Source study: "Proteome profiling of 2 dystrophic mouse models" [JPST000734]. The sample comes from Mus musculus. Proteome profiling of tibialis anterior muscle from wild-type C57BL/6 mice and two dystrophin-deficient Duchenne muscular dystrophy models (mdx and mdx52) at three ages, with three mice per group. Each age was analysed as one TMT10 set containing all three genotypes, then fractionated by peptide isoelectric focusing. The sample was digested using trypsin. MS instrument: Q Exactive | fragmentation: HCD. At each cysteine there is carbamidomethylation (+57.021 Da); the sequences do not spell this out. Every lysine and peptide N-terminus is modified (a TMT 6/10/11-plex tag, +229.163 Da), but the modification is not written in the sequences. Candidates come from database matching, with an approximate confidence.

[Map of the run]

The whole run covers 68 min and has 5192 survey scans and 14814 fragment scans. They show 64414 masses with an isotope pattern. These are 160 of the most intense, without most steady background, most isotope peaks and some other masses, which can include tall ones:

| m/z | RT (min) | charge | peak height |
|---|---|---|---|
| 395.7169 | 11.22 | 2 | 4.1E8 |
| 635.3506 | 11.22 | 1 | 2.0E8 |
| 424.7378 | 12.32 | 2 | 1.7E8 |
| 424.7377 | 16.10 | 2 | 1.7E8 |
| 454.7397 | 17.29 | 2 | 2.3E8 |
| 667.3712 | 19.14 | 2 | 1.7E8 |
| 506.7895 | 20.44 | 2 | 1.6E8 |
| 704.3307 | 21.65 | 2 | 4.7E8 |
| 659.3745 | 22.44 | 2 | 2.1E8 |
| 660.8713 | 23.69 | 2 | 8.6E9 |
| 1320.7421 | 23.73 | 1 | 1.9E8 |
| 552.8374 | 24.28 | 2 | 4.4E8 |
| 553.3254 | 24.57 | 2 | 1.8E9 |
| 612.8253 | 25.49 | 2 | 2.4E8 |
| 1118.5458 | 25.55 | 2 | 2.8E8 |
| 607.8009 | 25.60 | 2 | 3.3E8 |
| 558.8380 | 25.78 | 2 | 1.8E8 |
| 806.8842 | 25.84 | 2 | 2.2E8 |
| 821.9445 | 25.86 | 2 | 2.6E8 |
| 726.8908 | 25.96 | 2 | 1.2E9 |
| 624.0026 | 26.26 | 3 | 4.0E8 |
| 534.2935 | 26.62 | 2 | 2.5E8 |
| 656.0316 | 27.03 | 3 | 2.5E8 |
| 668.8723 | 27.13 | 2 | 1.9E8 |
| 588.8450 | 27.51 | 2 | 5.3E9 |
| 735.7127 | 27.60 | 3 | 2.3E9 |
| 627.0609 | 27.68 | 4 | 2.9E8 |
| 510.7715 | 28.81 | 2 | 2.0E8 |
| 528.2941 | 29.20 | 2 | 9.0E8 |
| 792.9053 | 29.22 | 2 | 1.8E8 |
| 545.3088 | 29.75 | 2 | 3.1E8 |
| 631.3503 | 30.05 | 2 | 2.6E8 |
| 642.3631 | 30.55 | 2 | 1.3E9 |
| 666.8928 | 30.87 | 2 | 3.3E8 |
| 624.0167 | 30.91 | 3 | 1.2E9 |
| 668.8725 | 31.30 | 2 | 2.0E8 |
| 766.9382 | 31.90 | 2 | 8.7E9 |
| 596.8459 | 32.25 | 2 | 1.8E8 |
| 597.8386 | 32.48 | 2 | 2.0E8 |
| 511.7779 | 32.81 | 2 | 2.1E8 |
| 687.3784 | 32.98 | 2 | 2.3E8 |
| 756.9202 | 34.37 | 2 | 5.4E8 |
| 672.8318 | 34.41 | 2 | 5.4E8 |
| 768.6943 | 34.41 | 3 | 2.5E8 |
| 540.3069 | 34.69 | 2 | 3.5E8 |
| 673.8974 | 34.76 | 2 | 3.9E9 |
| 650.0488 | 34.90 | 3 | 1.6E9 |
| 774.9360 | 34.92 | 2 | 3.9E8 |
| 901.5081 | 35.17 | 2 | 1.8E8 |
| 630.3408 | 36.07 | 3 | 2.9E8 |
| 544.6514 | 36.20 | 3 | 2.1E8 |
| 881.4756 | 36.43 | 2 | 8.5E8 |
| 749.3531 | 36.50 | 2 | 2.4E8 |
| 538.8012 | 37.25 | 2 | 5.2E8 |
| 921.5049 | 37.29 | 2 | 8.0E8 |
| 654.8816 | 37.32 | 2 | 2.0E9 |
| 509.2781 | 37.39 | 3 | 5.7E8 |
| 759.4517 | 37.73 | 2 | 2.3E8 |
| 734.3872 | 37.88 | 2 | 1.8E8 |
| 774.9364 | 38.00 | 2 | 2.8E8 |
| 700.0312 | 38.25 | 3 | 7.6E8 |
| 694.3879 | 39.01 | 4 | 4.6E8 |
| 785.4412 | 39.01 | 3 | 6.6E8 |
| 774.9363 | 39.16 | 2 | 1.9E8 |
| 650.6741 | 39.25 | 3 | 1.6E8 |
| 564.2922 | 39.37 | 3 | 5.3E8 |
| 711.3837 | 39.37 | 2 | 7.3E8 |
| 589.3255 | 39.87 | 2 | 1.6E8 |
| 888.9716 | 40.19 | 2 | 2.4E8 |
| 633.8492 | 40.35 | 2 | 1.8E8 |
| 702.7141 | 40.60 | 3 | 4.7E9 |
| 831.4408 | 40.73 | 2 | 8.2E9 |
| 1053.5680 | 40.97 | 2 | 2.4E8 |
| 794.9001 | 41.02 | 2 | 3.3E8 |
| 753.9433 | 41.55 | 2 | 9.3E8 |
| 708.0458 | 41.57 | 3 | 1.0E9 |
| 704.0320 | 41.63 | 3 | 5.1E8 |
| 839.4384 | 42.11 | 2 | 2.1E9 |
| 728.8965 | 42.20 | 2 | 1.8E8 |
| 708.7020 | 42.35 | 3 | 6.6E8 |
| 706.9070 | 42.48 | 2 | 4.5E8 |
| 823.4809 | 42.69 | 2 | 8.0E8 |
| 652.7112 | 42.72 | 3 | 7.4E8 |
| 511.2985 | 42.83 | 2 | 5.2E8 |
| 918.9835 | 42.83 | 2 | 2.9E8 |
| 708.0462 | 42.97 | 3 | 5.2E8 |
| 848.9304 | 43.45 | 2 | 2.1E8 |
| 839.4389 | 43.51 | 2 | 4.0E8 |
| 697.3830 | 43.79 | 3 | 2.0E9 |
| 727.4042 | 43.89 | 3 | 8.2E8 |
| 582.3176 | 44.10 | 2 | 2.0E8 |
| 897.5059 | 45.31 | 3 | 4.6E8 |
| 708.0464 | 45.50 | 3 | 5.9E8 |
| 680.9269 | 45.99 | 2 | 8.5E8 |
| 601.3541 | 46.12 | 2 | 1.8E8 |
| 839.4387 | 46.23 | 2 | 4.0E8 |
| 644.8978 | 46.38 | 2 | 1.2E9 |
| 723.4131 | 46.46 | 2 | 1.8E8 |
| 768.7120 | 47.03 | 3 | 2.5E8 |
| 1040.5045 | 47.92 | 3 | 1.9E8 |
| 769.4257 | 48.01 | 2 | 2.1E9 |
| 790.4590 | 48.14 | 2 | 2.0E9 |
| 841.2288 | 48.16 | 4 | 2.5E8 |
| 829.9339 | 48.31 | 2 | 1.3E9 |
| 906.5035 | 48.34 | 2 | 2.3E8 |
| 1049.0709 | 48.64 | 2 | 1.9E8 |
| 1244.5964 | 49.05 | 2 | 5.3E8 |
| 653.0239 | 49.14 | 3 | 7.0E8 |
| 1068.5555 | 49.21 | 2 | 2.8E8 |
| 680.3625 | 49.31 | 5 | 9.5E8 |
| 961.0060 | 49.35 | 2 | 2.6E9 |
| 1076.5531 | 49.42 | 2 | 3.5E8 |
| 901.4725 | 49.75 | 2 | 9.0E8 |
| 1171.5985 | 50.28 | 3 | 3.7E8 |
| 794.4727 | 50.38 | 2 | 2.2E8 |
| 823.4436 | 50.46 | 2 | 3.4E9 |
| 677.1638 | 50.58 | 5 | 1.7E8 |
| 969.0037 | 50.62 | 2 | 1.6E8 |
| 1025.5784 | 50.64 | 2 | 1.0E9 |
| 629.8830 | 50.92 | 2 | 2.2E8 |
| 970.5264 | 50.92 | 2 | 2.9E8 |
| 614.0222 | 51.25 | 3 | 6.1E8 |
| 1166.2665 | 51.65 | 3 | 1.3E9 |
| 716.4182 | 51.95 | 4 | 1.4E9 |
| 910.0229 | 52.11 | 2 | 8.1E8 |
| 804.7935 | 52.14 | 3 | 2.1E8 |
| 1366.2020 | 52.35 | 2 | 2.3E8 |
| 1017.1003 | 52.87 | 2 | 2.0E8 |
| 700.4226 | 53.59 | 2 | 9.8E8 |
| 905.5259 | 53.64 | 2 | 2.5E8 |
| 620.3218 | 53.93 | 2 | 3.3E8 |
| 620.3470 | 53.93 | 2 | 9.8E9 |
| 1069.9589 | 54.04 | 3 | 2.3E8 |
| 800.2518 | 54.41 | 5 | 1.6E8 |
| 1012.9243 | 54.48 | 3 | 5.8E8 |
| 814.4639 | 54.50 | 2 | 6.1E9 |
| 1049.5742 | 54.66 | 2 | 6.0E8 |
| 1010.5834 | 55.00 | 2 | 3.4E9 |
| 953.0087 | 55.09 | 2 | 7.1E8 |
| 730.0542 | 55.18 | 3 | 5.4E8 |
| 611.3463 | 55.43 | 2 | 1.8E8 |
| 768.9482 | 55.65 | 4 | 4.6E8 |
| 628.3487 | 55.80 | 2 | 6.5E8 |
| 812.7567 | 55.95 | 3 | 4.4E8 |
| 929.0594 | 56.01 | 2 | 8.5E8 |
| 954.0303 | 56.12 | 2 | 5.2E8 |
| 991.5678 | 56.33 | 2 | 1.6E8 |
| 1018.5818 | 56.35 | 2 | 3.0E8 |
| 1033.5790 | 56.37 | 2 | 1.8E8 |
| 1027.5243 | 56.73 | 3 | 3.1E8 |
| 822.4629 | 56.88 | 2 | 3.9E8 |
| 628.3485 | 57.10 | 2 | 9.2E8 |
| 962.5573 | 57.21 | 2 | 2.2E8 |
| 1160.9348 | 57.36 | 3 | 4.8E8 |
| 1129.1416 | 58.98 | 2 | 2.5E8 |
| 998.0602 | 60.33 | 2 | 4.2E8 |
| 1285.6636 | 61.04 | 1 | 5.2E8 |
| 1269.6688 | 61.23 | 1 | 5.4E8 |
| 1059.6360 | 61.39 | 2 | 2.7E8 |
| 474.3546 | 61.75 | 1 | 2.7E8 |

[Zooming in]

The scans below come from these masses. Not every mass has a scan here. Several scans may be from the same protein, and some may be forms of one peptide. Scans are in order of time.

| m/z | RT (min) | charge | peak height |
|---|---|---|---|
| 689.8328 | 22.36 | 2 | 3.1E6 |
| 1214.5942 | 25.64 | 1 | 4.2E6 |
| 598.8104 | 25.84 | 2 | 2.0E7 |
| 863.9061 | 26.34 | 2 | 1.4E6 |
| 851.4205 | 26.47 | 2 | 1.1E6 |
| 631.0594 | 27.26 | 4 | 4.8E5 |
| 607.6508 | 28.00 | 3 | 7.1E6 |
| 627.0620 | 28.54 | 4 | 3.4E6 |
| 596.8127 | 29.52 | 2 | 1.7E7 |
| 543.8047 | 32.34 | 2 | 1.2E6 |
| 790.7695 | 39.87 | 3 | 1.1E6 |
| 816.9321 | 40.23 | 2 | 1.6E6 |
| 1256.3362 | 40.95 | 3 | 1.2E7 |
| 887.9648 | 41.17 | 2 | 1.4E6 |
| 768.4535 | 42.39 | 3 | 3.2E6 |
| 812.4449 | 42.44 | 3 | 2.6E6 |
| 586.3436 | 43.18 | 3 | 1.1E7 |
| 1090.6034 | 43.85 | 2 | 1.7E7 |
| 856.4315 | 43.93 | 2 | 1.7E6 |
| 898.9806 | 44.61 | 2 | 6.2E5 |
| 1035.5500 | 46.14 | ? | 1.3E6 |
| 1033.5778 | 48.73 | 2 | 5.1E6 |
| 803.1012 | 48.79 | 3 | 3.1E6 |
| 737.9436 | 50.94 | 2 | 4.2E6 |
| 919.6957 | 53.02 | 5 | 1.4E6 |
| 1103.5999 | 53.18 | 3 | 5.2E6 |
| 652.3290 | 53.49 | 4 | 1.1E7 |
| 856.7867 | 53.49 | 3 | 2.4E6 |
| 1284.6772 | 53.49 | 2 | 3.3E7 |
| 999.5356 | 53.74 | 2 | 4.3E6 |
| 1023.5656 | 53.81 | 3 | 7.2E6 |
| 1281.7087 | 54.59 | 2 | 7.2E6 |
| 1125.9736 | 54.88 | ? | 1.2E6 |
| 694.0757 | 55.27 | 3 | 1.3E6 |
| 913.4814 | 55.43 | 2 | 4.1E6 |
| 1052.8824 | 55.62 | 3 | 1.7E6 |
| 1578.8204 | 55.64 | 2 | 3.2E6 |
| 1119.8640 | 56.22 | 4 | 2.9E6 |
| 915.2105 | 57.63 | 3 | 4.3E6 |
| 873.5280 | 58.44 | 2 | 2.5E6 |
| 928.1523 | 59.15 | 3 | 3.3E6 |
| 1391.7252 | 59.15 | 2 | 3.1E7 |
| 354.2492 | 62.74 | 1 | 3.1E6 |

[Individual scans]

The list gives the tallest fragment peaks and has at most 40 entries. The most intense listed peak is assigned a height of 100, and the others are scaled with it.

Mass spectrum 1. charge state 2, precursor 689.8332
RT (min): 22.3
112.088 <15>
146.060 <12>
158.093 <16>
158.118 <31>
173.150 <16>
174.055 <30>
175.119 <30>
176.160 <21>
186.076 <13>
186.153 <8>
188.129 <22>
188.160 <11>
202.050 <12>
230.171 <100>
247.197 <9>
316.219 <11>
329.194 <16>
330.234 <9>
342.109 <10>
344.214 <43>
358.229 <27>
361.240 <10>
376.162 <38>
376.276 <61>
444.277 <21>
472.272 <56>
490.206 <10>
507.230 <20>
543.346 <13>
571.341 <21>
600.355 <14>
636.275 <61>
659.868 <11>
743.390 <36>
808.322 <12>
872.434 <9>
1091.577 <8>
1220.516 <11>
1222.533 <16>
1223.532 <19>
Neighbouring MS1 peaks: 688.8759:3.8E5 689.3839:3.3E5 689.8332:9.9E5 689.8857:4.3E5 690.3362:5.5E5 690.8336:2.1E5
Best hit: NQVGDENW[Dioxidation]R, good, 90%
From: Transportin-1 (Tnpo1, Q8BFY9)
Labelled peaks:
175.119	y1
507.230	y3
636.275	y4
808.322	y6
344.214	b1
472.272	b2
571.341	b3
743.390	b5
872.434	b6
158.093	y1-NH3
376.162	y2-NH3
490.206	y3-NH3
316.219	a1
444.277	a2
543.346	a3
112.088	imm. R-NH3
230.171	intact tag

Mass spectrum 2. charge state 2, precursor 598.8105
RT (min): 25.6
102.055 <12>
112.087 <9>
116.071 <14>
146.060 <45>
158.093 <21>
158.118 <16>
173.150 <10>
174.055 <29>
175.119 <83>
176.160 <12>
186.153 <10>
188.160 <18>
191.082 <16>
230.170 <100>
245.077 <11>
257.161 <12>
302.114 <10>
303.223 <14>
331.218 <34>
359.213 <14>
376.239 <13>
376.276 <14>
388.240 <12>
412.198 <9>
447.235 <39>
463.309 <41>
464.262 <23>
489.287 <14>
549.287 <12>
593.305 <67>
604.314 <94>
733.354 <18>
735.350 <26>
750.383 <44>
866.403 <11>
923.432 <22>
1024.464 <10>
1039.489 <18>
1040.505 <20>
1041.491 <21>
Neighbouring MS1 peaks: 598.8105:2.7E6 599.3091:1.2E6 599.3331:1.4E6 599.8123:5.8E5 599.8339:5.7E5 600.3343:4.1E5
Best hit: TGTDEW[Trp->Kynurenin]VR, good, 90%
From: Titin (Ttn, A2ASS6)
Labelled peaks:
175.119	y1
464.262	y3
593.305	y4
866.403	y7
331.218	b1
388.240	b2
489.287	b3
604.314	b4
733.354	b5
923.432	b6
158.093	y1-NH3
257.161	y2-NH3
447.235	y3-NH3
303.223	a1
245.077	int DE
102.055	imm. E
112.087	imm. R-NH3
230.170	intact tag

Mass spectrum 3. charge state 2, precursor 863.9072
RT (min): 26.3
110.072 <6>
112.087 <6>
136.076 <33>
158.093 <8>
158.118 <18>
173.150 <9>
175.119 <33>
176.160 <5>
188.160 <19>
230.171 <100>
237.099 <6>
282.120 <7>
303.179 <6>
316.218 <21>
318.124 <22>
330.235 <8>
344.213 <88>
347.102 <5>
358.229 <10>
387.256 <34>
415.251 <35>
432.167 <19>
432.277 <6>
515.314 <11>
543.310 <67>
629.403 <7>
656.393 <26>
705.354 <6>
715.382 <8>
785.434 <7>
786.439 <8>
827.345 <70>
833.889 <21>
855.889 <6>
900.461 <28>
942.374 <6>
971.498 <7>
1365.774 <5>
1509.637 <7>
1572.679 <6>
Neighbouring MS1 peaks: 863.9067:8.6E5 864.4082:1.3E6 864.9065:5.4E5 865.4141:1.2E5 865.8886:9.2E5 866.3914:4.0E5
Best hit: NAQLEDAGSYNCR, firm, 99%
From: Titin (Ttn, A2ASS6)
Labelled peaks:
175.119	y1
827.345	y7
942.374	y8
344.213	b1
415.251	b2
543.310	b3
656.393	b4
785.434	b5
900.461	b6
971.498	b7
158.093	y1-NH3
318.124	y2-NH3
432.167	y3-NH3
316.218	a1
387.256	a2
515.314	a3
112.087	imm. R-NH3
136.076	imm. Y
230.171	intact tag

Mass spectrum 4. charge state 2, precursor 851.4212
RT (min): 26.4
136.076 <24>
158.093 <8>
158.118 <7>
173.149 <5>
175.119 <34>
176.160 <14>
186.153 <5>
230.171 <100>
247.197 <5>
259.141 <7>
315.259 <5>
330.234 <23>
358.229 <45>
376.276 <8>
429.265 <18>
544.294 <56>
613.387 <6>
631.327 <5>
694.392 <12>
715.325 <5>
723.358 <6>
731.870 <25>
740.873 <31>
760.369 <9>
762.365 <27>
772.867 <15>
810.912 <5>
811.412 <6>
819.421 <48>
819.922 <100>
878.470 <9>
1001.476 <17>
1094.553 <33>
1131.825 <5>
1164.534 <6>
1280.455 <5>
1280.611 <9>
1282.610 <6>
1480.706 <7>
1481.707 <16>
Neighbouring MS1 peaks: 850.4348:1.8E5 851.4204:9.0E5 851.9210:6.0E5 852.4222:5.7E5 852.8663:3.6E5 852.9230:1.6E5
Best hit: QADSEM[Oxidation]TGYVVTR, firm, 99%
From: Mitogen-activated protein kinase 12 (Mapk12, O08911)
Labelled peaks:
175.119	y1
694.392	y6
358.229	b1
429.265	b2
544.294	b3
631.327	b4
760.369	b5
158.093	y1-NH3
259.141	y2-NH3
878.470	y8-CH4SO
1094.553	y10-CH4SO
1280.611	y12-CH4SO
1001.476	b8-CH4SO
1164.534	b9-CH4SO
330.234	a1
819.421	precursor-CH4SO++
136.076	imm. Y
230.171	intact tag

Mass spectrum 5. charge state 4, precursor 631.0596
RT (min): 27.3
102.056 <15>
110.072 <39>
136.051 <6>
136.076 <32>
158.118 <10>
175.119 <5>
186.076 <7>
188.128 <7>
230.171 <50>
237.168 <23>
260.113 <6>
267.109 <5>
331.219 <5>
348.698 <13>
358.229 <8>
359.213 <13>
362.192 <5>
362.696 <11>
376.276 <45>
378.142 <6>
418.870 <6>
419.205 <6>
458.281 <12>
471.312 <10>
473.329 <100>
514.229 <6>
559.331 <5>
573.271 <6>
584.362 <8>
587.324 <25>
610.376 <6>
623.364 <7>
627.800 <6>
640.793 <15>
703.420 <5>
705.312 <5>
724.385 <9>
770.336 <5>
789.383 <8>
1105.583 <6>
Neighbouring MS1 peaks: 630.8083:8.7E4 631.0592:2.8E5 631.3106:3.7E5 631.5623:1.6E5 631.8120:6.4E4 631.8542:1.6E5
Best hit: EVEHYEEH[Oxidation]EEYVTEPK, fair, 70%; or something else, speculative, 30%
From: Titin (Ttn, A2ASS6), if the peptide is right
Labelled peaks:
376.276	y1
473.329	y2
237.168	y2++
703.420	y4
359.213	b1
458.281	b2
587.324	b3
724.385	b4
362.696	b4++
573.271	b7++
584.362	y3-H2O
640.793	b8-H2O++
705.312	b9-H2O++
331.219	a1
559.331	a3
267.109	int EH
102.056	imm. E
110.072	imm. H
136.076	imm. Y
230.171	intact tag

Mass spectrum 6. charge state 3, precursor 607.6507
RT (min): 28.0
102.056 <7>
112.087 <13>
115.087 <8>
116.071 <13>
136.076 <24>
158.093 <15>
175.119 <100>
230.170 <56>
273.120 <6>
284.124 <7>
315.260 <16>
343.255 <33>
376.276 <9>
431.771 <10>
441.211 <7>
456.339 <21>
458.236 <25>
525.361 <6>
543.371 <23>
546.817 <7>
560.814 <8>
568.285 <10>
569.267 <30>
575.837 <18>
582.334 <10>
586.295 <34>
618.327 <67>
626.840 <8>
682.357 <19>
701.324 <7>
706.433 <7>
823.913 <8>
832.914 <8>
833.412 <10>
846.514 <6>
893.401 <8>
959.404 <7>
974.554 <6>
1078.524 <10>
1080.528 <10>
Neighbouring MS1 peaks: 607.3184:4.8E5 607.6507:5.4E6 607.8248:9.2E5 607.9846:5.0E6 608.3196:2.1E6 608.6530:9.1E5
Best hit: IISYREEDQPADR, firm, 99%
From: Titin (Ttn, A2ASS6)
Labelled peaks:
175.119	y1
458.236	y4
586.295	y5
701.324	y6
959.404	y8
343.255	b1
456.339	b2
543.371	b3
706.433	b4
431.771	b5++
560.814	b7++
618.327	b8++
682.357	b9++
823.913	b12++
158.093	y1-NH3
273.120	y2-NH3
441.211	y4-NH3
568.285	y5-H2O
569.267	y5-NH3
525.361	b3-H2O
974.554	b6-NH3
315.260	a1
284.124	int PAD
102.056	imm. E
112.087	imm. R-NH3
136.076	imm. Y
230.170	intact tag

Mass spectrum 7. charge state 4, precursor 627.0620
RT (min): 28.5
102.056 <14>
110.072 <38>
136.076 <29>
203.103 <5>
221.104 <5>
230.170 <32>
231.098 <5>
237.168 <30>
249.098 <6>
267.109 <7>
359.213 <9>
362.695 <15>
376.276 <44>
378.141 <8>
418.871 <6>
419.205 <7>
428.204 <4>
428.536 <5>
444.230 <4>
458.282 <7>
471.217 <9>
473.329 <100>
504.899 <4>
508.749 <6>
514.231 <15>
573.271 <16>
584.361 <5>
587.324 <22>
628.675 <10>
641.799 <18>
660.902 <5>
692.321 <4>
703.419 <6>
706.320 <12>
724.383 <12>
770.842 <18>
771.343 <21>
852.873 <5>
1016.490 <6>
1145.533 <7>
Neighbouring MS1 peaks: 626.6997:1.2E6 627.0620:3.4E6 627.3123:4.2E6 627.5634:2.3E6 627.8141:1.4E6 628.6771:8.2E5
Best hit: EVEHYEEHEEYVTEPK, firm, 99%
From: Titin (Ttn, A2ASS6)
Labelled peaks:
376.276	y1
473.329	y2
237.168	y2++
703.419	y4
359.213	b1
458.282	b2
587.324	b3
724.383	b4
362.695	b4++
444.230	b5++
1016.490	b6
508.749	b6++
1145.533	b7
573.271	b7++
641.799	b8++
428.204	b8+++
706.320	b9++
471.217	b9+++
770.842	b10++
514.231	b10+++
584.361	y3-H2O
203.103	int TE-CO
231.098	int TE
249.098	int EH-H2O
267.109	int EH
102.056	imm. E
110.072	imm. H
136.076	imm. Y
230.170	intact tag
428.536	b8+++ isotope
771.343	b10++ isotope

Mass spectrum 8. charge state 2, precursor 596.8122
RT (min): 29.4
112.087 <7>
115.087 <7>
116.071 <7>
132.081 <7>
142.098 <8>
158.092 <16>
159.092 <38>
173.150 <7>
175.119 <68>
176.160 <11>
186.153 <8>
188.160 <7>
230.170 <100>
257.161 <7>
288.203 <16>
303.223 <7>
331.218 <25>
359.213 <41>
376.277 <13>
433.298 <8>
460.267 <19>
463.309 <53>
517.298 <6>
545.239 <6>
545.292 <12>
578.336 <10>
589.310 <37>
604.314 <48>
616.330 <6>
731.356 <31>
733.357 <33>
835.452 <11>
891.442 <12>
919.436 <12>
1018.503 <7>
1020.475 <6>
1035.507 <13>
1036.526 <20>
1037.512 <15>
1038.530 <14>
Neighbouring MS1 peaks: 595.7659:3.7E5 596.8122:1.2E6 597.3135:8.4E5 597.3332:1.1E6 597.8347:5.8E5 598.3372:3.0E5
Against scan 2, the neutral mass is about 4.00 Da lighter. Recurring here: that scan's b1, b4, b5 and y1. Shifted by that mass: scan 2's b6 to 919.436, y3 to 460.267, y4 to 589.310.
Best hit: TGTDEWVR, firm, 98%
From: Titin (Ttn, A2ASS6)
Labelled peaks:
175.119	y1
460.267	y3
589.310	y4
331.218	b1
604.314	b4
733.357	b5
919.436	b6
1018.503	b7
158.092	y1-NH3
257.161	y2-NH3
303.223	a1
891.442	a6
112.087	imm. R-NH3
159.092	imm. W
230.170	intact tag

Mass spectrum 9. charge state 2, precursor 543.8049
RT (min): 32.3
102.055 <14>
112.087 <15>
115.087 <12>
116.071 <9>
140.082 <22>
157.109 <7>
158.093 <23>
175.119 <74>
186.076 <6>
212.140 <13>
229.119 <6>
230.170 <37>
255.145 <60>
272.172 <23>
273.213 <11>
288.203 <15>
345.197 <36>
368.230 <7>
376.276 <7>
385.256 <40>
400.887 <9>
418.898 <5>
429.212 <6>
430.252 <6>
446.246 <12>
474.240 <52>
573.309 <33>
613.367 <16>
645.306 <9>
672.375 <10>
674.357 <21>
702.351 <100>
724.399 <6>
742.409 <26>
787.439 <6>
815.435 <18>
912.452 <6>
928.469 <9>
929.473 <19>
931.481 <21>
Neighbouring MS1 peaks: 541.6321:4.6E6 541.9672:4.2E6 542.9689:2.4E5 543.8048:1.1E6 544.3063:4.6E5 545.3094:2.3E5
Best hit: DEVELPR, firm, 99%
From: Titin (Ttn, A2ASS6)
Labelled peaks:
175.119	y1
272.172	y2
385.256	y3
613.367	y5
742.409	y6
345.197	b1
474.240	b2
573.309	b3
702.351	b4
815.435	b5
157.109	y1-H2O
158.093	y1-NH3
255.145	y2-NH3
368.230	y3-NH3
724.399	y6-H2O
446.246	a2
674.357	a4
787.439	a5
229.119	int EV
102.055	imm. E
112.087	imm. R-NH3
230.170	intact tag

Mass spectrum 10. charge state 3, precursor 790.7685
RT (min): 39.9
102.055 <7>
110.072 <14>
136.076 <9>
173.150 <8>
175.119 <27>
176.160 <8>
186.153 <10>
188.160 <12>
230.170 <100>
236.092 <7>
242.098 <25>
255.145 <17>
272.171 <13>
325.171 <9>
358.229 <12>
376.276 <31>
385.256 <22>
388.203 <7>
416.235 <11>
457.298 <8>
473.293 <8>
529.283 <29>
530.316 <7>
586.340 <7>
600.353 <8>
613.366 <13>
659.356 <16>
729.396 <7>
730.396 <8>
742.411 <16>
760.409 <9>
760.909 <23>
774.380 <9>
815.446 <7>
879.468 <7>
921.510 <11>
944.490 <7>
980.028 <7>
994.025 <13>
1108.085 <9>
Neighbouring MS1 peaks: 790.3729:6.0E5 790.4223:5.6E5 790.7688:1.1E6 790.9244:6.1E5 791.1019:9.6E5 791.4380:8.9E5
Compared with scan 9, this peptide measures about 1283.69 Da heavier. The peaks in common include that scan's y1, y2, y3, y5 and y6.
Best hit: PSDSTGPITAKDEVELPR, good, 90%
From: Titin (Ttn, A2ASS6)
Labelled peaks:
175.119	y1
272.171	y2
385.256	y3
613.366	y5
742.411	y6
921.510	y15++
529.283	b3
774.380	b6
879.468	b13++
255.145	y2-NH3
102.055	imm. E
230.170	intact tag

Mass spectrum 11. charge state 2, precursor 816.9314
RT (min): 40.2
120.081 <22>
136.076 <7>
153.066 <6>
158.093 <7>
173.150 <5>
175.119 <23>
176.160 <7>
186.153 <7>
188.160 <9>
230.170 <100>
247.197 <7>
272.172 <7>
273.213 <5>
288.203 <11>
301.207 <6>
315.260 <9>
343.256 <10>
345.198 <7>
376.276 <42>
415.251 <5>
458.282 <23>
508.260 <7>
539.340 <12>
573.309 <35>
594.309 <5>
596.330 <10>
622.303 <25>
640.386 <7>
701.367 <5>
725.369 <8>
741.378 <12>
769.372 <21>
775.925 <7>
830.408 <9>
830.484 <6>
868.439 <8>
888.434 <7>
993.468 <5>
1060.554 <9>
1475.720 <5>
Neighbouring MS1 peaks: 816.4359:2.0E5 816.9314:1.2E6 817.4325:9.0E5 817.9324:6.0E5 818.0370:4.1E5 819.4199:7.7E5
Best hit: LDDAGEYTYK, firm, 99%
From: Titin (Ttn, A2ASS6)
Labelled peaks:
376.276	y1
539.340	y2
640.386	y3
1060.554	y7
343.256	b1
458.282	b2
573.309	b3
701.367	b5
830.408	b6
993.468	b7
315.260	a1
136.076	imm. Y
230.170	intact tag

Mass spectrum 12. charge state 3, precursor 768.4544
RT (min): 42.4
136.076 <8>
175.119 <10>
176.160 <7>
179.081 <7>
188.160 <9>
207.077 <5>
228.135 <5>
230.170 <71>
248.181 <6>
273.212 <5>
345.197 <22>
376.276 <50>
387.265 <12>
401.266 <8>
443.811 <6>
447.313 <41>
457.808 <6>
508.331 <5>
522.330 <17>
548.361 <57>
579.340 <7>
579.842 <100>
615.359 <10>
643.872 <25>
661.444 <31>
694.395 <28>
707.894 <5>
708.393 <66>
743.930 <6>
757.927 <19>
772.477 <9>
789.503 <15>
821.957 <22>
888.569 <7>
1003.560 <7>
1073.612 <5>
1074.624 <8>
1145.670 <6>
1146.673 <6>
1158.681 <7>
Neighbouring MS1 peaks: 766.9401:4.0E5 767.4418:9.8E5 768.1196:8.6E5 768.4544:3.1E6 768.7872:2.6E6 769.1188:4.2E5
Best hit: DVKLEDAGEVQLTAK, firm, 99%
From: Titin (Ttn, A2ASS6)
Labelled peaks:
376.276	y1
447.313	y2
548.361	y3
661.444	y4
789.503	y5
888.569	y6
1145.670	y9
345.197	b1
401.266	b3++
457.808	b4++
522.330	b5++
1158.681	b6
579.842	b6++
615.359	b7++
643.872	b8++
708.393	b9++
757.927	b10++
821.957	b11++
772.477	y5-NH3
228.135	int VQ
230.170	intact tag
1146.673	y9 isotope

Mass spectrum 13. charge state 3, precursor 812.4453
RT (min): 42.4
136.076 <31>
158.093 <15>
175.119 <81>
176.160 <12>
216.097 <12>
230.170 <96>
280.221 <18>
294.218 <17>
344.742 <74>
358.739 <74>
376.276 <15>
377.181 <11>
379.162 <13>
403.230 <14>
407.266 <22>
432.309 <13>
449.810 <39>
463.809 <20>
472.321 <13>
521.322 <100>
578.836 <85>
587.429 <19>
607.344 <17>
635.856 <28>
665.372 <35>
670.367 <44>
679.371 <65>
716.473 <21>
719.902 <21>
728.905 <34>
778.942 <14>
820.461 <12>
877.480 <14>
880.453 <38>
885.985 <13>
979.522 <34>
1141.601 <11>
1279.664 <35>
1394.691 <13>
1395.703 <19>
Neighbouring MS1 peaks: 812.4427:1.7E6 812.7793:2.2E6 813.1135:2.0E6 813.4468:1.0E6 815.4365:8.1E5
Best hit: KEPLDDGGSVVTNYVVER, firm, 99%
From: Titin (Ttn, A2ASS6)
Labelled peaks:
175.119	y1
403.230	y3
880.453	y7
979.522	y8
1279.664	y12
1394.691	y13
587.429	b1
294.218	b1++
716.473	b2
358.739	b2++
407.266	b3++
463.809	b4++
521.322	b5++
578.836	b6++
607.344	b7++
635.856	b8++
679.371	b9++
728.905	b10++
885.985	b13++
158.093	y1-NH3
670.367	b9-H2O++
719.902	b10-H2O++
877.480	b13-NH3++
216.097	int TN
377.181	int NYV
379.162	int TNY
136.076	imm. Y
230.170	intact tag
1395.703	y13 isotope

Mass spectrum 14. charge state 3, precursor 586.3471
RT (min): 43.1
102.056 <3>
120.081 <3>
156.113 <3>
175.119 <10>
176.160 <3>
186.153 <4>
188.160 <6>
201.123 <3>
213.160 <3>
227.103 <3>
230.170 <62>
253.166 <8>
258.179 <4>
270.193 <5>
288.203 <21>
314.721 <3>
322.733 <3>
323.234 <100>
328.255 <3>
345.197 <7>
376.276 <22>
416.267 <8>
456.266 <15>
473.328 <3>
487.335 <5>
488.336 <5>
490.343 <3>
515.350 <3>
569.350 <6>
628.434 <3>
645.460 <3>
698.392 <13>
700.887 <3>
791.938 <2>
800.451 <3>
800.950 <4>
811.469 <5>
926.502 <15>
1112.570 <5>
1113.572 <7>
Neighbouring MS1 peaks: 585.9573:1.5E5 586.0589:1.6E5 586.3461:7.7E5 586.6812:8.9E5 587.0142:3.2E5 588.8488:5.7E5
Best hit: PEIELDADLRK, firm, 99%
From: Titin (Ttn, A2ASS6)
Labelled peaks:
376.276	y1
645.460	y3
323.234	y3++
416.267	y5++
456.266	b2
569.350	b3
698.392	b4
811.469	b5
926.502	b6
1112.570	b8
515.350	y2-NH3
258.179	y2-NH3++
628.434	y3-NH3
314.721	y3-NH3++
270.193	int LR
102.056	imm. E
230.170	intact tag
1113.572	b8 isotope

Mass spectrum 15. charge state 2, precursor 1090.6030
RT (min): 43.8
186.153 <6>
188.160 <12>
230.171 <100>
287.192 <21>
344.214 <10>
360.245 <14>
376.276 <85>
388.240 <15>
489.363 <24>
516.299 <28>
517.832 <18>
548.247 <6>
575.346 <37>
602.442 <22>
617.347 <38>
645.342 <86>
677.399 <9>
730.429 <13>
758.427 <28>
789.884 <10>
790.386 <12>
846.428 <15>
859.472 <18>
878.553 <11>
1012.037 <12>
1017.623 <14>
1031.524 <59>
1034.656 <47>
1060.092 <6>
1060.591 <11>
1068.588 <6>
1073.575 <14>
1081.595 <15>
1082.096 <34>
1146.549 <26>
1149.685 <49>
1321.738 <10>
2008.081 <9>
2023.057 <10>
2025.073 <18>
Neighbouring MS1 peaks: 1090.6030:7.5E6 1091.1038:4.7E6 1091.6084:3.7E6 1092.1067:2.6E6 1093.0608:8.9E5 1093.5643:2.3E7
Best hit: GTQEITGDDRFELIK, firm, 99%
From: Titin (Ttn, A2ASS6)
Labelled peaks:
376.276	y1
489.363	y2
602.442	y3
878.553	y5
1034.656	y6
1149.685	y7
575.346	y7++
1321.738	y9
287.192	b1
388.240	b2
516.299	b3
645.342	b4
758.427	b5
859.472	b6
1031.524	b8
1146.549	b9
789.884	b12++
846.428	b13++
1017.623	y6-NH3
360.245	a2
617.347	a4
730.429	a5
1081.595	precursor-H2O++
1082.096	precursor-NH3++
548.247	int DRFE
230.171	intact tag
790.386	b12++ isotope

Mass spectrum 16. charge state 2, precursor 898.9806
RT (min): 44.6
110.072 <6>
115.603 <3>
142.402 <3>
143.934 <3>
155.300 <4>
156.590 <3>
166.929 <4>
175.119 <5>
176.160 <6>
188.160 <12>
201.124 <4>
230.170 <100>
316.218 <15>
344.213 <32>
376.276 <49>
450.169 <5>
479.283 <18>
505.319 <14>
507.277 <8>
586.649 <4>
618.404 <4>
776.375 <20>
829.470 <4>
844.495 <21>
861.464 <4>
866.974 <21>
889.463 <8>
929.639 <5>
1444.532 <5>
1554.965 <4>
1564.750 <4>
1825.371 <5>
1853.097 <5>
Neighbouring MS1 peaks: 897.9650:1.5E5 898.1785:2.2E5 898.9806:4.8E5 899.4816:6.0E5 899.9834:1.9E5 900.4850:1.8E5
Best hit: NYM[Oxidation]EGLPELEK, firm, 99%
From: Mitogen-activated protein kinase 12 (Mapk12, O08911)
Labelled peaks:
376.276	y1
505.319	y2
618.404	y3
844.495	y5
344.213	b1
507.277	b2
776.375	b5-CH4SO
889.463	b6-CH4SO
316.218	a1
479.283	a2
230.170	intact tag

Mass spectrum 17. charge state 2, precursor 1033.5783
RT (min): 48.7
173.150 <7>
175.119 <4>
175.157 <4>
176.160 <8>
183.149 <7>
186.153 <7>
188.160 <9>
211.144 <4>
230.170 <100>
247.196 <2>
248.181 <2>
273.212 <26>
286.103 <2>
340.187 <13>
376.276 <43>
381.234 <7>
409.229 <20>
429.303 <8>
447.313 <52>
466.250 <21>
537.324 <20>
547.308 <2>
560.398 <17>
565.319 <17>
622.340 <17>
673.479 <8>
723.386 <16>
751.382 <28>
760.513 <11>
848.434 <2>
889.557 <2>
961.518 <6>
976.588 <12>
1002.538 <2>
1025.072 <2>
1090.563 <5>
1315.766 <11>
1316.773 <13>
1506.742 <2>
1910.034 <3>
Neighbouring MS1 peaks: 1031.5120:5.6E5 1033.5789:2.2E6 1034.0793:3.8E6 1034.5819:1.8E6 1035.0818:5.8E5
Best hit: unassigned

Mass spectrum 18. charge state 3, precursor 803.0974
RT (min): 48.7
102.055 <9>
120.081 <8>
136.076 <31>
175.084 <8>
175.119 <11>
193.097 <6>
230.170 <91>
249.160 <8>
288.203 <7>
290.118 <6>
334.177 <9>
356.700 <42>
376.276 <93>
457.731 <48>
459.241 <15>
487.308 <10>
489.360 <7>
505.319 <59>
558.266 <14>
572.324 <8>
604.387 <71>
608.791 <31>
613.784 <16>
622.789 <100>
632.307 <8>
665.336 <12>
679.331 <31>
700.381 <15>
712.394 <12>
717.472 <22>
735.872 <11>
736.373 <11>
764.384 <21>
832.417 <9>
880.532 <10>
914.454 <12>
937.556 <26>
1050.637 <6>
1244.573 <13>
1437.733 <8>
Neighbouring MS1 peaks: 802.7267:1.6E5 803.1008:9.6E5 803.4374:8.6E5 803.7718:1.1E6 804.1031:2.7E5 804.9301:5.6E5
Best hit: NRPDSDGGSEIIGYIVEK, good, 90%
From: Titin (Ttn, A2ASS6)
Labelled peaks:
376.276	y1
505.319	y2
604.387	y3
717.472	y4
880.532	y5
937.556	y6
1050.637	y7
712.394	b4
356.700	b4++
914.454	b6
457.731	b6++
558.266	b9++
1244.573	b10
622.789	b10++
679.331	b11++
735.872	b12++
764.384	b13++
487.308	y2-H2O
613.784	b10-H2O++
334.177	int IGY
102.055	imm. E
136.076	imm. Y
230.170	intact tag
736.373	b12++ isotope

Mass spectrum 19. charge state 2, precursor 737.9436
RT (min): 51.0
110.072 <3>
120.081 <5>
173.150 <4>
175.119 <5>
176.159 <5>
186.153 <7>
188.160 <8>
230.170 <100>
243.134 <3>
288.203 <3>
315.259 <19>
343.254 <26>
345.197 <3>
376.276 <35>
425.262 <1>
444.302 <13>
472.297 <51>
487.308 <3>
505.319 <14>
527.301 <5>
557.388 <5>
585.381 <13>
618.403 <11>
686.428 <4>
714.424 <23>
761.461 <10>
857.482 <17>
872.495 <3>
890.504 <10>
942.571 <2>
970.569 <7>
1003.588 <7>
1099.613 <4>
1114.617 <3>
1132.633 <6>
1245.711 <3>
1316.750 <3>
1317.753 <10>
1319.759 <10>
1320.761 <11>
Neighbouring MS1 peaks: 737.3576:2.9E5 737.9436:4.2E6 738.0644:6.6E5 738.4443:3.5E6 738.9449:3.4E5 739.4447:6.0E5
Best hit: LEIEE[Methyl]LEK, good, 90%
From: Titin (Ttn, A2ASS6)
Labelled peaks:
376.276	y1
505.319	y2
618.403	y3
761.461	y4
890.504	y5
1003.588	y6
1132.633	y7
343.254	b1
472.297	b2
585.381	b3
714.424	b4
857.482	b5
970.569	b6
1099.613	b7
487.308	y2-H2O
872.495	y5-H2O
1114.617	y7-H2O
315.259	a1
444.302	a2
557.388	a3
686.428	a4
942.571	a6
243.134	int EI
230.170	intact tag

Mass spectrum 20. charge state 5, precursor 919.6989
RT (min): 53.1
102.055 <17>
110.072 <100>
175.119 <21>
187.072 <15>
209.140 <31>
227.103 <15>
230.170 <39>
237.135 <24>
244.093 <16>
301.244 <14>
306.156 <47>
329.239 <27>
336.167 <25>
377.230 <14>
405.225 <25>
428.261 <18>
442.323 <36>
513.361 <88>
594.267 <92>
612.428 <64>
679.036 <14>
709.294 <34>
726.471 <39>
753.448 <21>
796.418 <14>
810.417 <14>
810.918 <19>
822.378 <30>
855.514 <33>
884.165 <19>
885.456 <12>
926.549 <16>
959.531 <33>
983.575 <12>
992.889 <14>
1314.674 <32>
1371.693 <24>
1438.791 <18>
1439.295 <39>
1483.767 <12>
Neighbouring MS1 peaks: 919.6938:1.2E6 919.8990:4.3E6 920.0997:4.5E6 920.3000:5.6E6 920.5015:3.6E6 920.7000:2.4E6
Best hit: VLAVNEAGESDPAHVPEPVLVKDRLEPPELILDANM[Dioxidation]AR, speculative, 35%; or something else, fair, 65%
From: Titin (Ttn, A2ASS6), if the peptide is right
Labelled peaks:
175.119	y1
594.267	y5
709.294	y6
822.378	y7
1371.693	y12
884.165	y21+++
1438.791	y23++
959.531	y23+++
329.239	b1
442.323	b2
513.361	b3
612.428	b4
726.471	b5
855.514	b6
926.549	b7
983.575	b8
1314.674	b11
810.417	b14++
301.244	a1
187.072	int GE
209.140	int HV-CO
227.103	int PE
237.135	int HV
244.093	int NE
306.156	int PAH
405.225	int PAHV
102.055	imm. E
110.072	imm. H
230.170	intact tag
810.918	b14++ isotope
1439.295	y23++ isotope

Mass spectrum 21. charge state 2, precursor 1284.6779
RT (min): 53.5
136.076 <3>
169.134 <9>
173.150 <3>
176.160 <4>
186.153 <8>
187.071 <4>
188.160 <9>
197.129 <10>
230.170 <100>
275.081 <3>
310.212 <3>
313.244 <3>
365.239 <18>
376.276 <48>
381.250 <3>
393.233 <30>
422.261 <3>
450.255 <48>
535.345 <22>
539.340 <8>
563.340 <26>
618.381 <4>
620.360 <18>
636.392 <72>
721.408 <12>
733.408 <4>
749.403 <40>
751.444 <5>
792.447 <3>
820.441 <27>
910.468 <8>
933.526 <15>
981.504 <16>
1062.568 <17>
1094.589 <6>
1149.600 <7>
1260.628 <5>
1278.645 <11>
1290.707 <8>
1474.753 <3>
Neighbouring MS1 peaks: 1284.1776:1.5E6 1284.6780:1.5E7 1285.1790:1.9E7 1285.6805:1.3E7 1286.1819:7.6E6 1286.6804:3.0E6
Best hit: YGIGEALESEPVIACNPYK, firm, 99%
From: Titin (Ttn, A2ASS6)
Labelled peaks:
376.276	y1
539.340	y2
636.392	y3
910.468	y5
981.504	y6
1094.589	y7
1290.707	y9
393.233	b1
450.255	b2
563.340	b3
620.360	b4
749.403	b5
820.441	b6
933.526	b7
1062.568	b8
1149.600	b9
1278.645	b10
1474.753	b12
618.381	y3-H2O
733.408	y4-NH3
1260.628	b10-H2O
365.239	a1
422.261	a2
535.345	a3
721.408	a5
792.447	a6
169.134	int PV-CO
187.071	int GE
197.129	int PV
275.081	int CN
310.212	int PVI
381.250	int PVIA
136.076	imm. Y
230.170	intact tag

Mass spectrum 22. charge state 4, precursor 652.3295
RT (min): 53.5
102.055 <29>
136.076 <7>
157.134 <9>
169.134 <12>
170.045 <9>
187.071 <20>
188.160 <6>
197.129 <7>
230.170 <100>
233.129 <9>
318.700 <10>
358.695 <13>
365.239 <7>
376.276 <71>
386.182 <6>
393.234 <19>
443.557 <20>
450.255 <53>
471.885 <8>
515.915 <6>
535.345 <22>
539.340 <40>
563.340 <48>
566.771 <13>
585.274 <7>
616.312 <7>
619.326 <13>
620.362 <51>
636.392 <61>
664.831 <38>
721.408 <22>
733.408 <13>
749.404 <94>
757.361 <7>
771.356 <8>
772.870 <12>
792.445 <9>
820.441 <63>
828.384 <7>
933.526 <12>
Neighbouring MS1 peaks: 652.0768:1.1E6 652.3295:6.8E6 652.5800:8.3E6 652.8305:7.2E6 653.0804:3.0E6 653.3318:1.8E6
Best hit: unidentified

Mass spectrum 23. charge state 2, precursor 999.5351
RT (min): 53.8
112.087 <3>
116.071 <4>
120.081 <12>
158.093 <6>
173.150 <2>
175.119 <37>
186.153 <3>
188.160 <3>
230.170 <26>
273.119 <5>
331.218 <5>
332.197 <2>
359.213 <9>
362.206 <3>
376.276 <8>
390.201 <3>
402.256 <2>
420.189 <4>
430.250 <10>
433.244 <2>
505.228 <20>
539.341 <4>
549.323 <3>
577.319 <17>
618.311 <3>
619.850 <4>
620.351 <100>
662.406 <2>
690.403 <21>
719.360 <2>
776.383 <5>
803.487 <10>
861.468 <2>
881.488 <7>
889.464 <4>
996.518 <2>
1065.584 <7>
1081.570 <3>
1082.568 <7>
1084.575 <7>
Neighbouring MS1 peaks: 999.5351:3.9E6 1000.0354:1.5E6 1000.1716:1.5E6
Best hit: CDITGLIE[Methyl]GQEYK, speculative, 20%; or CDITGLIEGQE[Methyl]YK, speculative, 20%; or something else, tentative, 60%
From: Titin (Ttn, A2ASS6), if the peptide is right
Labelled peaks (top candidate):
376.276	y1
539.341	y2
996.518	y6
390.201	b1
505.228	b2
618.311	b3
719.360	b4
776.383	b5
889.464	b6
362.206	a1
861.468	a6
230.170	intact tag

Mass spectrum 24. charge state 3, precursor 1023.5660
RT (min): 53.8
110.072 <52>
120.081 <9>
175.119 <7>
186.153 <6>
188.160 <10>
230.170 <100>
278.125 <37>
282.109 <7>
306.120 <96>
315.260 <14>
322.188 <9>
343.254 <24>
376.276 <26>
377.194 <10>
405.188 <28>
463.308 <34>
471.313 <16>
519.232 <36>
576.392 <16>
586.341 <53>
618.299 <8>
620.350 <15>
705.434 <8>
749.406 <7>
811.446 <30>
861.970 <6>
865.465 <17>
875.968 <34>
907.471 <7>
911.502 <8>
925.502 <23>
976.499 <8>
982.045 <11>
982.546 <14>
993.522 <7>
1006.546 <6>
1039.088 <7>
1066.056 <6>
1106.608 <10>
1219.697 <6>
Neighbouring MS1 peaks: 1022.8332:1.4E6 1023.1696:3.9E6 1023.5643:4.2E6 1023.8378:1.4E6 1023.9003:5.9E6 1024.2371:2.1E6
Best hit: LQDYTGVE[Methyl]KDEVILQCEISK, fair, 65%; or LQDYTGVEKD[Methyl]EVILQCEISK, speculative, 20%; or something else, speculative, 15%
From: Titin (Ttn, A2ASS6)
Labelled peaks (top candidate):
376.276	y1
463.308	y2
576.392	y3
705.434	y4
865.465	y5
993.522	y6
1106.608	y7
1219.697	y8
343.254	b1
471.313	b2
586.341	b3
749.406	b4
907.471	b6
1006.546	b7
811.446	b10++
875.968	b11++
925.502	b12++
982.045	b13++
976.499	y6-NH3
315.260	a1
230.170	intact tag
982.546	b13++ isotope

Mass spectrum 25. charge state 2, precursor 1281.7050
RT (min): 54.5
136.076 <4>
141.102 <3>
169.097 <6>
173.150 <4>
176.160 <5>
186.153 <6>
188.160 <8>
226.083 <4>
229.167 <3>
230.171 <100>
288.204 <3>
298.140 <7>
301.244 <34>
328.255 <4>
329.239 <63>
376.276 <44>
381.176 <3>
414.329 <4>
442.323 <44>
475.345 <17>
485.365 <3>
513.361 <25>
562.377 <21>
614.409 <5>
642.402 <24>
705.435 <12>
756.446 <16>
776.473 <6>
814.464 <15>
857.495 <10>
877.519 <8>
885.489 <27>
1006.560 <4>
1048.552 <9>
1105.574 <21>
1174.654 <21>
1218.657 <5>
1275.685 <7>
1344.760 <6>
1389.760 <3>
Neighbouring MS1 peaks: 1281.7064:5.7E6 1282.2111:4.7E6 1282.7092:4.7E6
Best hit: VLAENEYGIGLPAETAE[Methyl]SVK, good, 90%
From: Titin (Ttn, A2ASS6)
Labelled peaks:
376.276	y1
475.345	y2
562.377	y3
705.435	y4
776.473	y5
877.519	y6
1006.560	y7
1174.654	y9
1344.760	y11
329.239	b1
442.323	b2
513.361	b3
642.402	b4
756.446	b5
885.489	b6
1048.552	b7
1105.574	b8
1218.657	b9
1275.685	b10
301.244	a1
414.329	a2
485.365	a3
614.409	a4
857.495	a6
141.102	int PA-CO
169.097	int PA
298.140	int PAE
136.076	imm. Y
230.171	intact tag

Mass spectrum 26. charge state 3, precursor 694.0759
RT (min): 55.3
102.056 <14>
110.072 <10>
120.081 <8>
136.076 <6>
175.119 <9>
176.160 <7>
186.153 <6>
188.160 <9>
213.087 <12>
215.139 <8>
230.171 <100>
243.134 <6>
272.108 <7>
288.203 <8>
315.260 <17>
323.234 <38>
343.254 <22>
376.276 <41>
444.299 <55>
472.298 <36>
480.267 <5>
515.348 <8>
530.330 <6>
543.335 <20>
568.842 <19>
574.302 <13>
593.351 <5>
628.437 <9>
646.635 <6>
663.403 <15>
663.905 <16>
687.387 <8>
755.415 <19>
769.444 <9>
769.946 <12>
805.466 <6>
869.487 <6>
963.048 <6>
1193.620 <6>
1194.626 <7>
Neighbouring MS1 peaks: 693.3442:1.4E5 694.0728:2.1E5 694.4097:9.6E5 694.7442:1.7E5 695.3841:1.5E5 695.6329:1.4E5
Best hit: LEAPDID[Dehydrated]LDLELRK, tentative, 45%; or LEAPDIDLD[Dehydrated]LELRK, tentative, 45%
From: Titin (Ttn, A2ASS6)
Labelled peaks (top candidate):
376.276	y1
323.234	y3++
444.299	y5++
663.403	y9++
769.444	y11++
869.487	y13++
343.254	b1
472.298	b2
543.335	b3
755.415	b5
1193.620	b9
628.437	y3-NH3
315.260	a1
213.087	int PD
215.139	int LE-CO
243.134	int LE
102.056	imm. E
230.171	intact tag
663.905	y9++ isotope
769.946	y11++ isotope
1194.626	b9 isotope

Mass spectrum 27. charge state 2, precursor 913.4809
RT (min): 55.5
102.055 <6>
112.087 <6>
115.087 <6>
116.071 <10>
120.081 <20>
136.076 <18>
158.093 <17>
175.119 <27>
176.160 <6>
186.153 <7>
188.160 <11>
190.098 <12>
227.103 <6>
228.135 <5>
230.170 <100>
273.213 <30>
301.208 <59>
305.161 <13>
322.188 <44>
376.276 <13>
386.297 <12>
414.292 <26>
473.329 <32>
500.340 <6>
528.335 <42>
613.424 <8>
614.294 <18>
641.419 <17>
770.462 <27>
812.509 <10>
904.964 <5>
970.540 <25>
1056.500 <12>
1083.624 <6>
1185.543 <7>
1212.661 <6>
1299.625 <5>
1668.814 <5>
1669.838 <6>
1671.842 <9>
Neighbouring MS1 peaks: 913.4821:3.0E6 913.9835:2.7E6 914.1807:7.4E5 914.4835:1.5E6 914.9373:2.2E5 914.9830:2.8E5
Best hit: ALNLEE[Methyl]GIEYEFR, good, 85%; or something else, speculative, 15%
From: Titin (Ttn, A2ASS6)
Labelled peaks:
175.119	y1
322.188	y2
614.294	y4
1056.500	y8
1185.543	y9
301.208	b1
414.292	b2
528.335	b3
641.419	b4
770.462	b5
970.540	b7
1083.624	b8
1212.661	b9
158.093	y1-NH3
305.161	y2-NH3
273.213	a1
386.297	a2
500.340	a3
613.424	a4
904.964	precursor-NH3++
228.135	int LN
102.055	imm. E
112.087	imm. R-NH3
120.081	imm. F
136.076	imm. Y
230.170	intact tag

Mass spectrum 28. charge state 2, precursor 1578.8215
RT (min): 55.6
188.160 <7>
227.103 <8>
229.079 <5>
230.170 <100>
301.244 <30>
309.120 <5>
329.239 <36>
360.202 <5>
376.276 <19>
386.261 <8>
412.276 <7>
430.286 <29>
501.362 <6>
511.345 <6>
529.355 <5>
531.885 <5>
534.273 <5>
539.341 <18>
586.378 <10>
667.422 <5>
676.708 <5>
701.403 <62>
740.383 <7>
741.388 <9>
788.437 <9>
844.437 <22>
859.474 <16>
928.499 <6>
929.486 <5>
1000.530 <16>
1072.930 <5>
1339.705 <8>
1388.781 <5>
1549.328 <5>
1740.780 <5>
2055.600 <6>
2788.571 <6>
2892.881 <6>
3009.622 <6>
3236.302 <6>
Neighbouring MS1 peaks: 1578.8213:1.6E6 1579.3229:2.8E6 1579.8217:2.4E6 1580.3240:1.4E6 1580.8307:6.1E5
Best hit: VTVGDSASLQCQLAGTPEIGVSW[Dioxidation]YK, good, 90%
From: Titin (Ttn, A2ASS6)
Labelled peaks:
376.276	y1
539.341	y2
844.437	y4
1000.530	y6
1339.705	y9
329.239	b1
430.286	b2
529.355	b3
586.378	b4
701.403	b5
788.437	b6
859.474	b7
740.383	y3-NH3
412.276	b2-H2O
511.345	b3-H2O
928.499	b8-H2O
301.244	a1
501.362	a3
227.103	int PE
230.170	intact tag

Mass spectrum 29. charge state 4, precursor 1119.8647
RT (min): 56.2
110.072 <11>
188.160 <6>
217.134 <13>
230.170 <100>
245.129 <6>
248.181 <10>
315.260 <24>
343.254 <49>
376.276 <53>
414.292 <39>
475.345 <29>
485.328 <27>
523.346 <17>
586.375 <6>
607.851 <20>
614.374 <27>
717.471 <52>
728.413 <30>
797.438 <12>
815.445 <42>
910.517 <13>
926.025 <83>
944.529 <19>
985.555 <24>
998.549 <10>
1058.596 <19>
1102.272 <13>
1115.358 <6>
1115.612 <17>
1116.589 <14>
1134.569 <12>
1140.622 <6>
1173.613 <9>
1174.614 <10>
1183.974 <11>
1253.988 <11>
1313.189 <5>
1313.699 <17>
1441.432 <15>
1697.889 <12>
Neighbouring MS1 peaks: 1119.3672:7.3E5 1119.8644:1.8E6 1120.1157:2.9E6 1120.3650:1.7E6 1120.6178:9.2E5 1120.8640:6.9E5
Best hit: IAAENSIGMGPFVETPNALVIRDPITVPERPEDLEVK at M+1, good, 85%; or something else, speculative, 15%
From: Titin (Ttn, A2ASS6)
Labelled peaks:
376.276	y1
475.345	y2
717.471	y4
1058.596	y7
607.851	y8++
926.025	y14++
910.517	y22+++
343.254	b1
414.292	b2
485.328	b3
614.374	b4
728.413	b5
815.445	b6
985.555	b8
1116.589	b9
1173.613	b10
1313.189	b23++
586.375	y3-H2O
797.438	b6-H2O
315.260	a1
1115.358	precursor-NH3++++
217.134	int PF-CO
245.129	int PF
230.170	intact tag
1115.612	precursor-NH3++++ isotope
1174.614	b10 isotope
1313.699	b23++ isotope

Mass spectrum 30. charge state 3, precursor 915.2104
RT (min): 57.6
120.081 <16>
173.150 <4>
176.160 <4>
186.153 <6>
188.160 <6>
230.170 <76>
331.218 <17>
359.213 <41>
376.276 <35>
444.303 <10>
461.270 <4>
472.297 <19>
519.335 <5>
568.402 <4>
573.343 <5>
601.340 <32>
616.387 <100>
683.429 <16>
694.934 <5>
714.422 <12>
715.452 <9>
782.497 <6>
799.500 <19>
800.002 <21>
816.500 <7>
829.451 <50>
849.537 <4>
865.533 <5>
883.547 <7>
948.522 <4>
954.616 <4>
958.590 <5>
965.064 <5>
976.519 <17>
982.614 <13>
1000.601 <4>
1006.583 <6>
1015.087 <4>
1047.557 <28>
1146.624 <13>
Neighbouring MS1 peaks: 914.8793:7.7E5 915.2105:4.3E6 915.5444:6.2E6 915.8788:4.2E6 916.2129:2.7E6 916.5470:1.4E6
Best hit: EIELDFAVPLKDVTVPE[Methyl]K, good, 90%
From: Titin (Ttn, A2ASS6)
Labelled peaks:
376.276	y1
519.335	y2
616.387	y3
715.452	y4
816.500	y5
799.500	y10++
359.213	b1
472.297	b2
601.340	b3
714.422	b4
829.451	b5
976.519	b6
1047.557	b7
1146.624	b8
1015.087	b14++
331.218	a1
444.303	a2
573.343	a3
948.522	a6
568.402	int PLK
683.429	int PLKD
782.497	int PLKDV
883.547	int PLKDVT
120.081	imm. F
230.170	intact tag
800.002	y10++ isotope

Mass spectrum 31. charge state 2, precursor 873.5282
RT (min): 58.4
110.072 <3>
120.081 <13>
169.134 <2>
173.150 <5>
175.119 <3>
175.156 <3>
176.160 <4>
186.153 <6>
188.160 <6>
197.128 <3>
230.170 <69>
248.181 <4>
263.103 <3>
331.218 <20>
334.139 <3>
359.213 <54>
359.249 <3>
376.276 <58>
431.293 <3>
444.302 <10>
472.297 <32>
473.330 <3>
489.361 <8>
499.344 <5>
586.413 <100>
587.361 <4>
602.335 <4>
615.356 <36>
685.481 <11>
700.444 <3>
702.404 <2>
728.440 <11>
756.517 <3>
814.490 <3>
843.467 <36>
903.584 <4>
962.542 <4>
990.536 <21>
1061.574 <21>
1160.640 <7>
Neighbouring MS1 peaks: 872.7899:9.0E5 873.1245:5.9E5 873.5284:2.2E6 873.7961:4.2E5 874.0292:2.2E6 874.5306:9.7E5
Relative to scan 30, the neutral mass is about 997.57 Da lighter. The peaks in common include that scan's b1, b2 and y1.
Best hit: EIE[Methyl]LDFAVPLK, good, 90%
From: Titin (Ttn, A2ASS6)
Labelled peaks:
376.276	y1
489.361	y2
586.413	y3
685.481	y4
756.517	y5
903.584	y6
359.213	b1
472.297	b2
615.356	b3
728.440	b4
843.467	b5
990.536	b6
1061.574	b7
1160.640	b8
359.249	y1-NH3
331.218	a1
444.302	a2
587.361	a3
700.444	a4
962.542	a6
169.134	int VP-CO
197.128	int VP
263.103	int DF
334.139	int DFA
120.081	imm. F
230.170	intact tag

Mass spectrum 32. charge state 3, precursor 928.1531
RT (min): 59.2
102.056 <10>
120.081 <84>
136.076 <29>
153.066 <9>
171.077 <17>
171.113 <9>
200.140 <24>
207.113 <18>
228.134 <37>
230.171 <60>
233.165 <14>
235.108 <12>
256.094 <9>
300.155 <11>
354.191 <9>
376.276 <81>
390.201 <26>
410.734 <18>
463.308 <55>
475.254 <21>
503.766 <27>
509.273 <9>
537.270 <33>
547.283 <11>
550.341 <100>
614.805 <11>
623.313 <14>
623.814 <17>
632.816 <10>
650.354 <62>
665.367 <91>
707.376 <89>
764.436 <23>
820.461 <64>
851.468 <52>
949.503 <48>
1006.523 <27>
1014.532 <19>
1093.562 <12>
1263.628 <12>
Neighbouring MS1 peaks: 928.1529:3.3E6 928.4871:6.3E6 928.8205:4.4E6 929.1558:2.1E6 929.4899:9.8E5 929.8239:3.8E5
Best hit: CFIGLEGSTSFLNLYSVDSSK, firm, 99%
From: Titin (Ttn, A2ASS6)
Labelled peaks:
376.276	y1
463.308	y2
550.341	y3
665.367	y4
764.436	y5
851.468	y6
1014.532	y7
390.201	b1
537.270	b2
650.354	b3
707.376	b4
820.461	b5
949.503	b6
1006.523	b7
1093.562	b8
1263.628	b10-H2O
509.273	a2
171.113	int IG
200.140	int LN-CO
207.113	int SF-CO
228.134	int LN
235.108	int SF
300.155	int GLE
102.056	imm. E
120.081	imm. F
136.076	imm. Y
230.171	intact tag

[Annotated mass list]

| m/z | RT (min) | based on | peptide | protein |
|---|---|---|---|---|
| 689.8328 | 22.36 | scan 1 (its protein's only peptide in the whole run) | NQVGDENW[Dioxidation]R | Tnpo1 (rests on one peptide) |
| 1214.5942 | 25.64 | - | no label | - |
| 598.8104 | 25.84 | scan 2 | TGTDEW[Trp->Kynurenin]VR | Ttn |
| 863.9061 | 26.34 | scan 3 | NAQLEDAGSYNCR | Ttn |
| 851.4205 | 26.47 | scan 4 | QADSEM[Oxidation]TGYVVTR | Mapk12 |
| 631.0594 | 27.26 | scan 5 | EVEHYEEH[Oxidation]EEYVTEPK (uncertain) | Ttn, if the peptide is right |
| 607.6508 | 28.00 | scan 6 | IISYREEDQPADR | Ttn |
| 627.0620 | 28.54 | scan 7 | EVEHYEEHEEYVTEPK | Ttn |
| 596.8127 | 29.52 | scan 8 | TGTDEWVR | Ttn |
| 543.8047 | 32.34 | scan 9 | DEVELPR | Ttn |
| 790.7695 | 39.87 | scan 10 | PSDSTGPITAKDEVELPR | Ttn |
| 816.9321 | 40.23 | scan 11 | LDDAGEYTYK | Ttn |
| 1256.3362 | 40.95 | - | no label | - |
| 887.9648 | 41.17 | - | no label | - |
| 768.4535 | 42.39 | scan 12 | DVKLEDAGEVQLTAK | Ttn |
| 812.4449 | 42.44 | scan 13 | KEPLDDGGSVVTNYVVER | Ttn |
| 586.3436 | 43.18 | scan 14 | PEIELDADLRK | Ttn |
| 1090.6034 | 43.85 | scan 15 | GTQEITGDDRFELIK | Ttn |
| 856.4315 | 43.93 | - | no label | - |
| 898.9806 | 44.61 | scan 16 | NYM[Oxidation]EGLPELEK | Mapk12 |
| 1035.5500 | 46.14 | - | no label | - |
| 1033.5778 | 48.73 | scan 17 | no label | - |
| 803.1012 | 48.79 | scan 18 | NRPDSDGGSEIIGYIVEK | Ttn |
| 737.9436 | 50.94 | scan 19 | LEIEE[Methyl]LEK | Ttn |
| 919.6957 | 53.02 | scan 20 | VLAVNEAGESDPAHVPEPVLVKDRLEPPELILDANM[Dioxidation]AR (only a guess) | Ttn, if the peptide is right |
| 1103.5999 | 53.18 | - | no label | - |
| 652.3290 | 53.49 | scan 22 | no label | - |
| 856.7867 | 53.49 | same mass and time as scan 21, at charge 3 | YGIGEALESEPVIACNPYK | Ttn |
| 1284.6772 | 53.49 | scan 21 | YGIGEALESEPVIACNPYK | Ttn |
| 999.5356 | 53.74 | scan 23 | CDITGLIE[Methyl]GQEYK (only a guess) | Ttn, if the peptide is right |
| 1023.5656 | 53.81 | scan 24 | LQDYTGVE[Methyl]KDEVILQCEISK (site uncertain) | Ttn |
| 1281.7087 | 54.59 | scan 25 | VLAENEYGIGLPAETAE[Methyl]SVK | Ttn |
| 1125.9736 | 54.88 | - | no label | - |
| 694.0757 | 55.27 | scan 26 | LEAPDID[Dehydrated]LDLELRK (site uncertain) | Ttn |
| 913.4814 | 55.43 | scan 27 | ALNLEE[Methyl]GIEYEFR | Ttn |
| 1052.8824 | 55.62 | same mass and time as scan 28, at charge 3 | VTVGDSASLQCQLAGTPEIGVSW[Dioxidation]YK | Ttn |
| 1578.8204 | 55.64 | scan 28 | VTVGDSASLQCQLAGTPEIGVSW[Dioxidation]YK | Ttn |
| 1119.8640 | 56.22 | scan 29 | IAAENSIGMGPFVETPNALVIRDPITVPERPEDLEVK at M+1 | Ttn |
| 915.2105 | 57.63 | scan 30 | EIELDFAVPLKDVTVPE[Methyl]K | Ttn |
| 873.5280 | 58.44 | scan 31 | EIE[Methyl]LDFAVPLK | Ttn |
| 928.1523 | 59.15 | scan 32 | CFIGLEGSTSFLNLYSVDSSK | Ttn |
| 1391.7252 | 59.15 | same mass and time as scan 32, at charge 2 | CFIGLEGSTSFLNLYSVDSSK | Ttn |
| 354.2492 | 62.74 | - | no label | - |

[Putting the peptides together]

- Scans 2, 3, 6, 7, 8, 9, 10, 11, 12, 13, 14, 15, 18, 19, 21, 24, 25, 26, 27, 28, 29, 30, 31 and 32: 23 peptides of Titin (Ttn, A2ASS6). These scans cover residues 2689-2698, 6264-6284, 8860-8884, 9512-9519, 10649-10664, 13272-13289, 13664-13678, 13813-13832, 14045-14059, 14312-14324, 15814-15821, 18479-18515, 19120-19137, 20623-20635, 23647-23657, 23814-23833, 24726-24739, 25273-25285, 25396-25413, 25629-25646 and 26671-26689 of its 35213 residues. Scans 5, 20 and 23 may belong here too.
- Scans 4 and 16: 2 peptides of Mitogen-activated protein kinase 12 (Mapk12, O08911). These scans cover residues 177-189 and 260-270 of its 367 residues.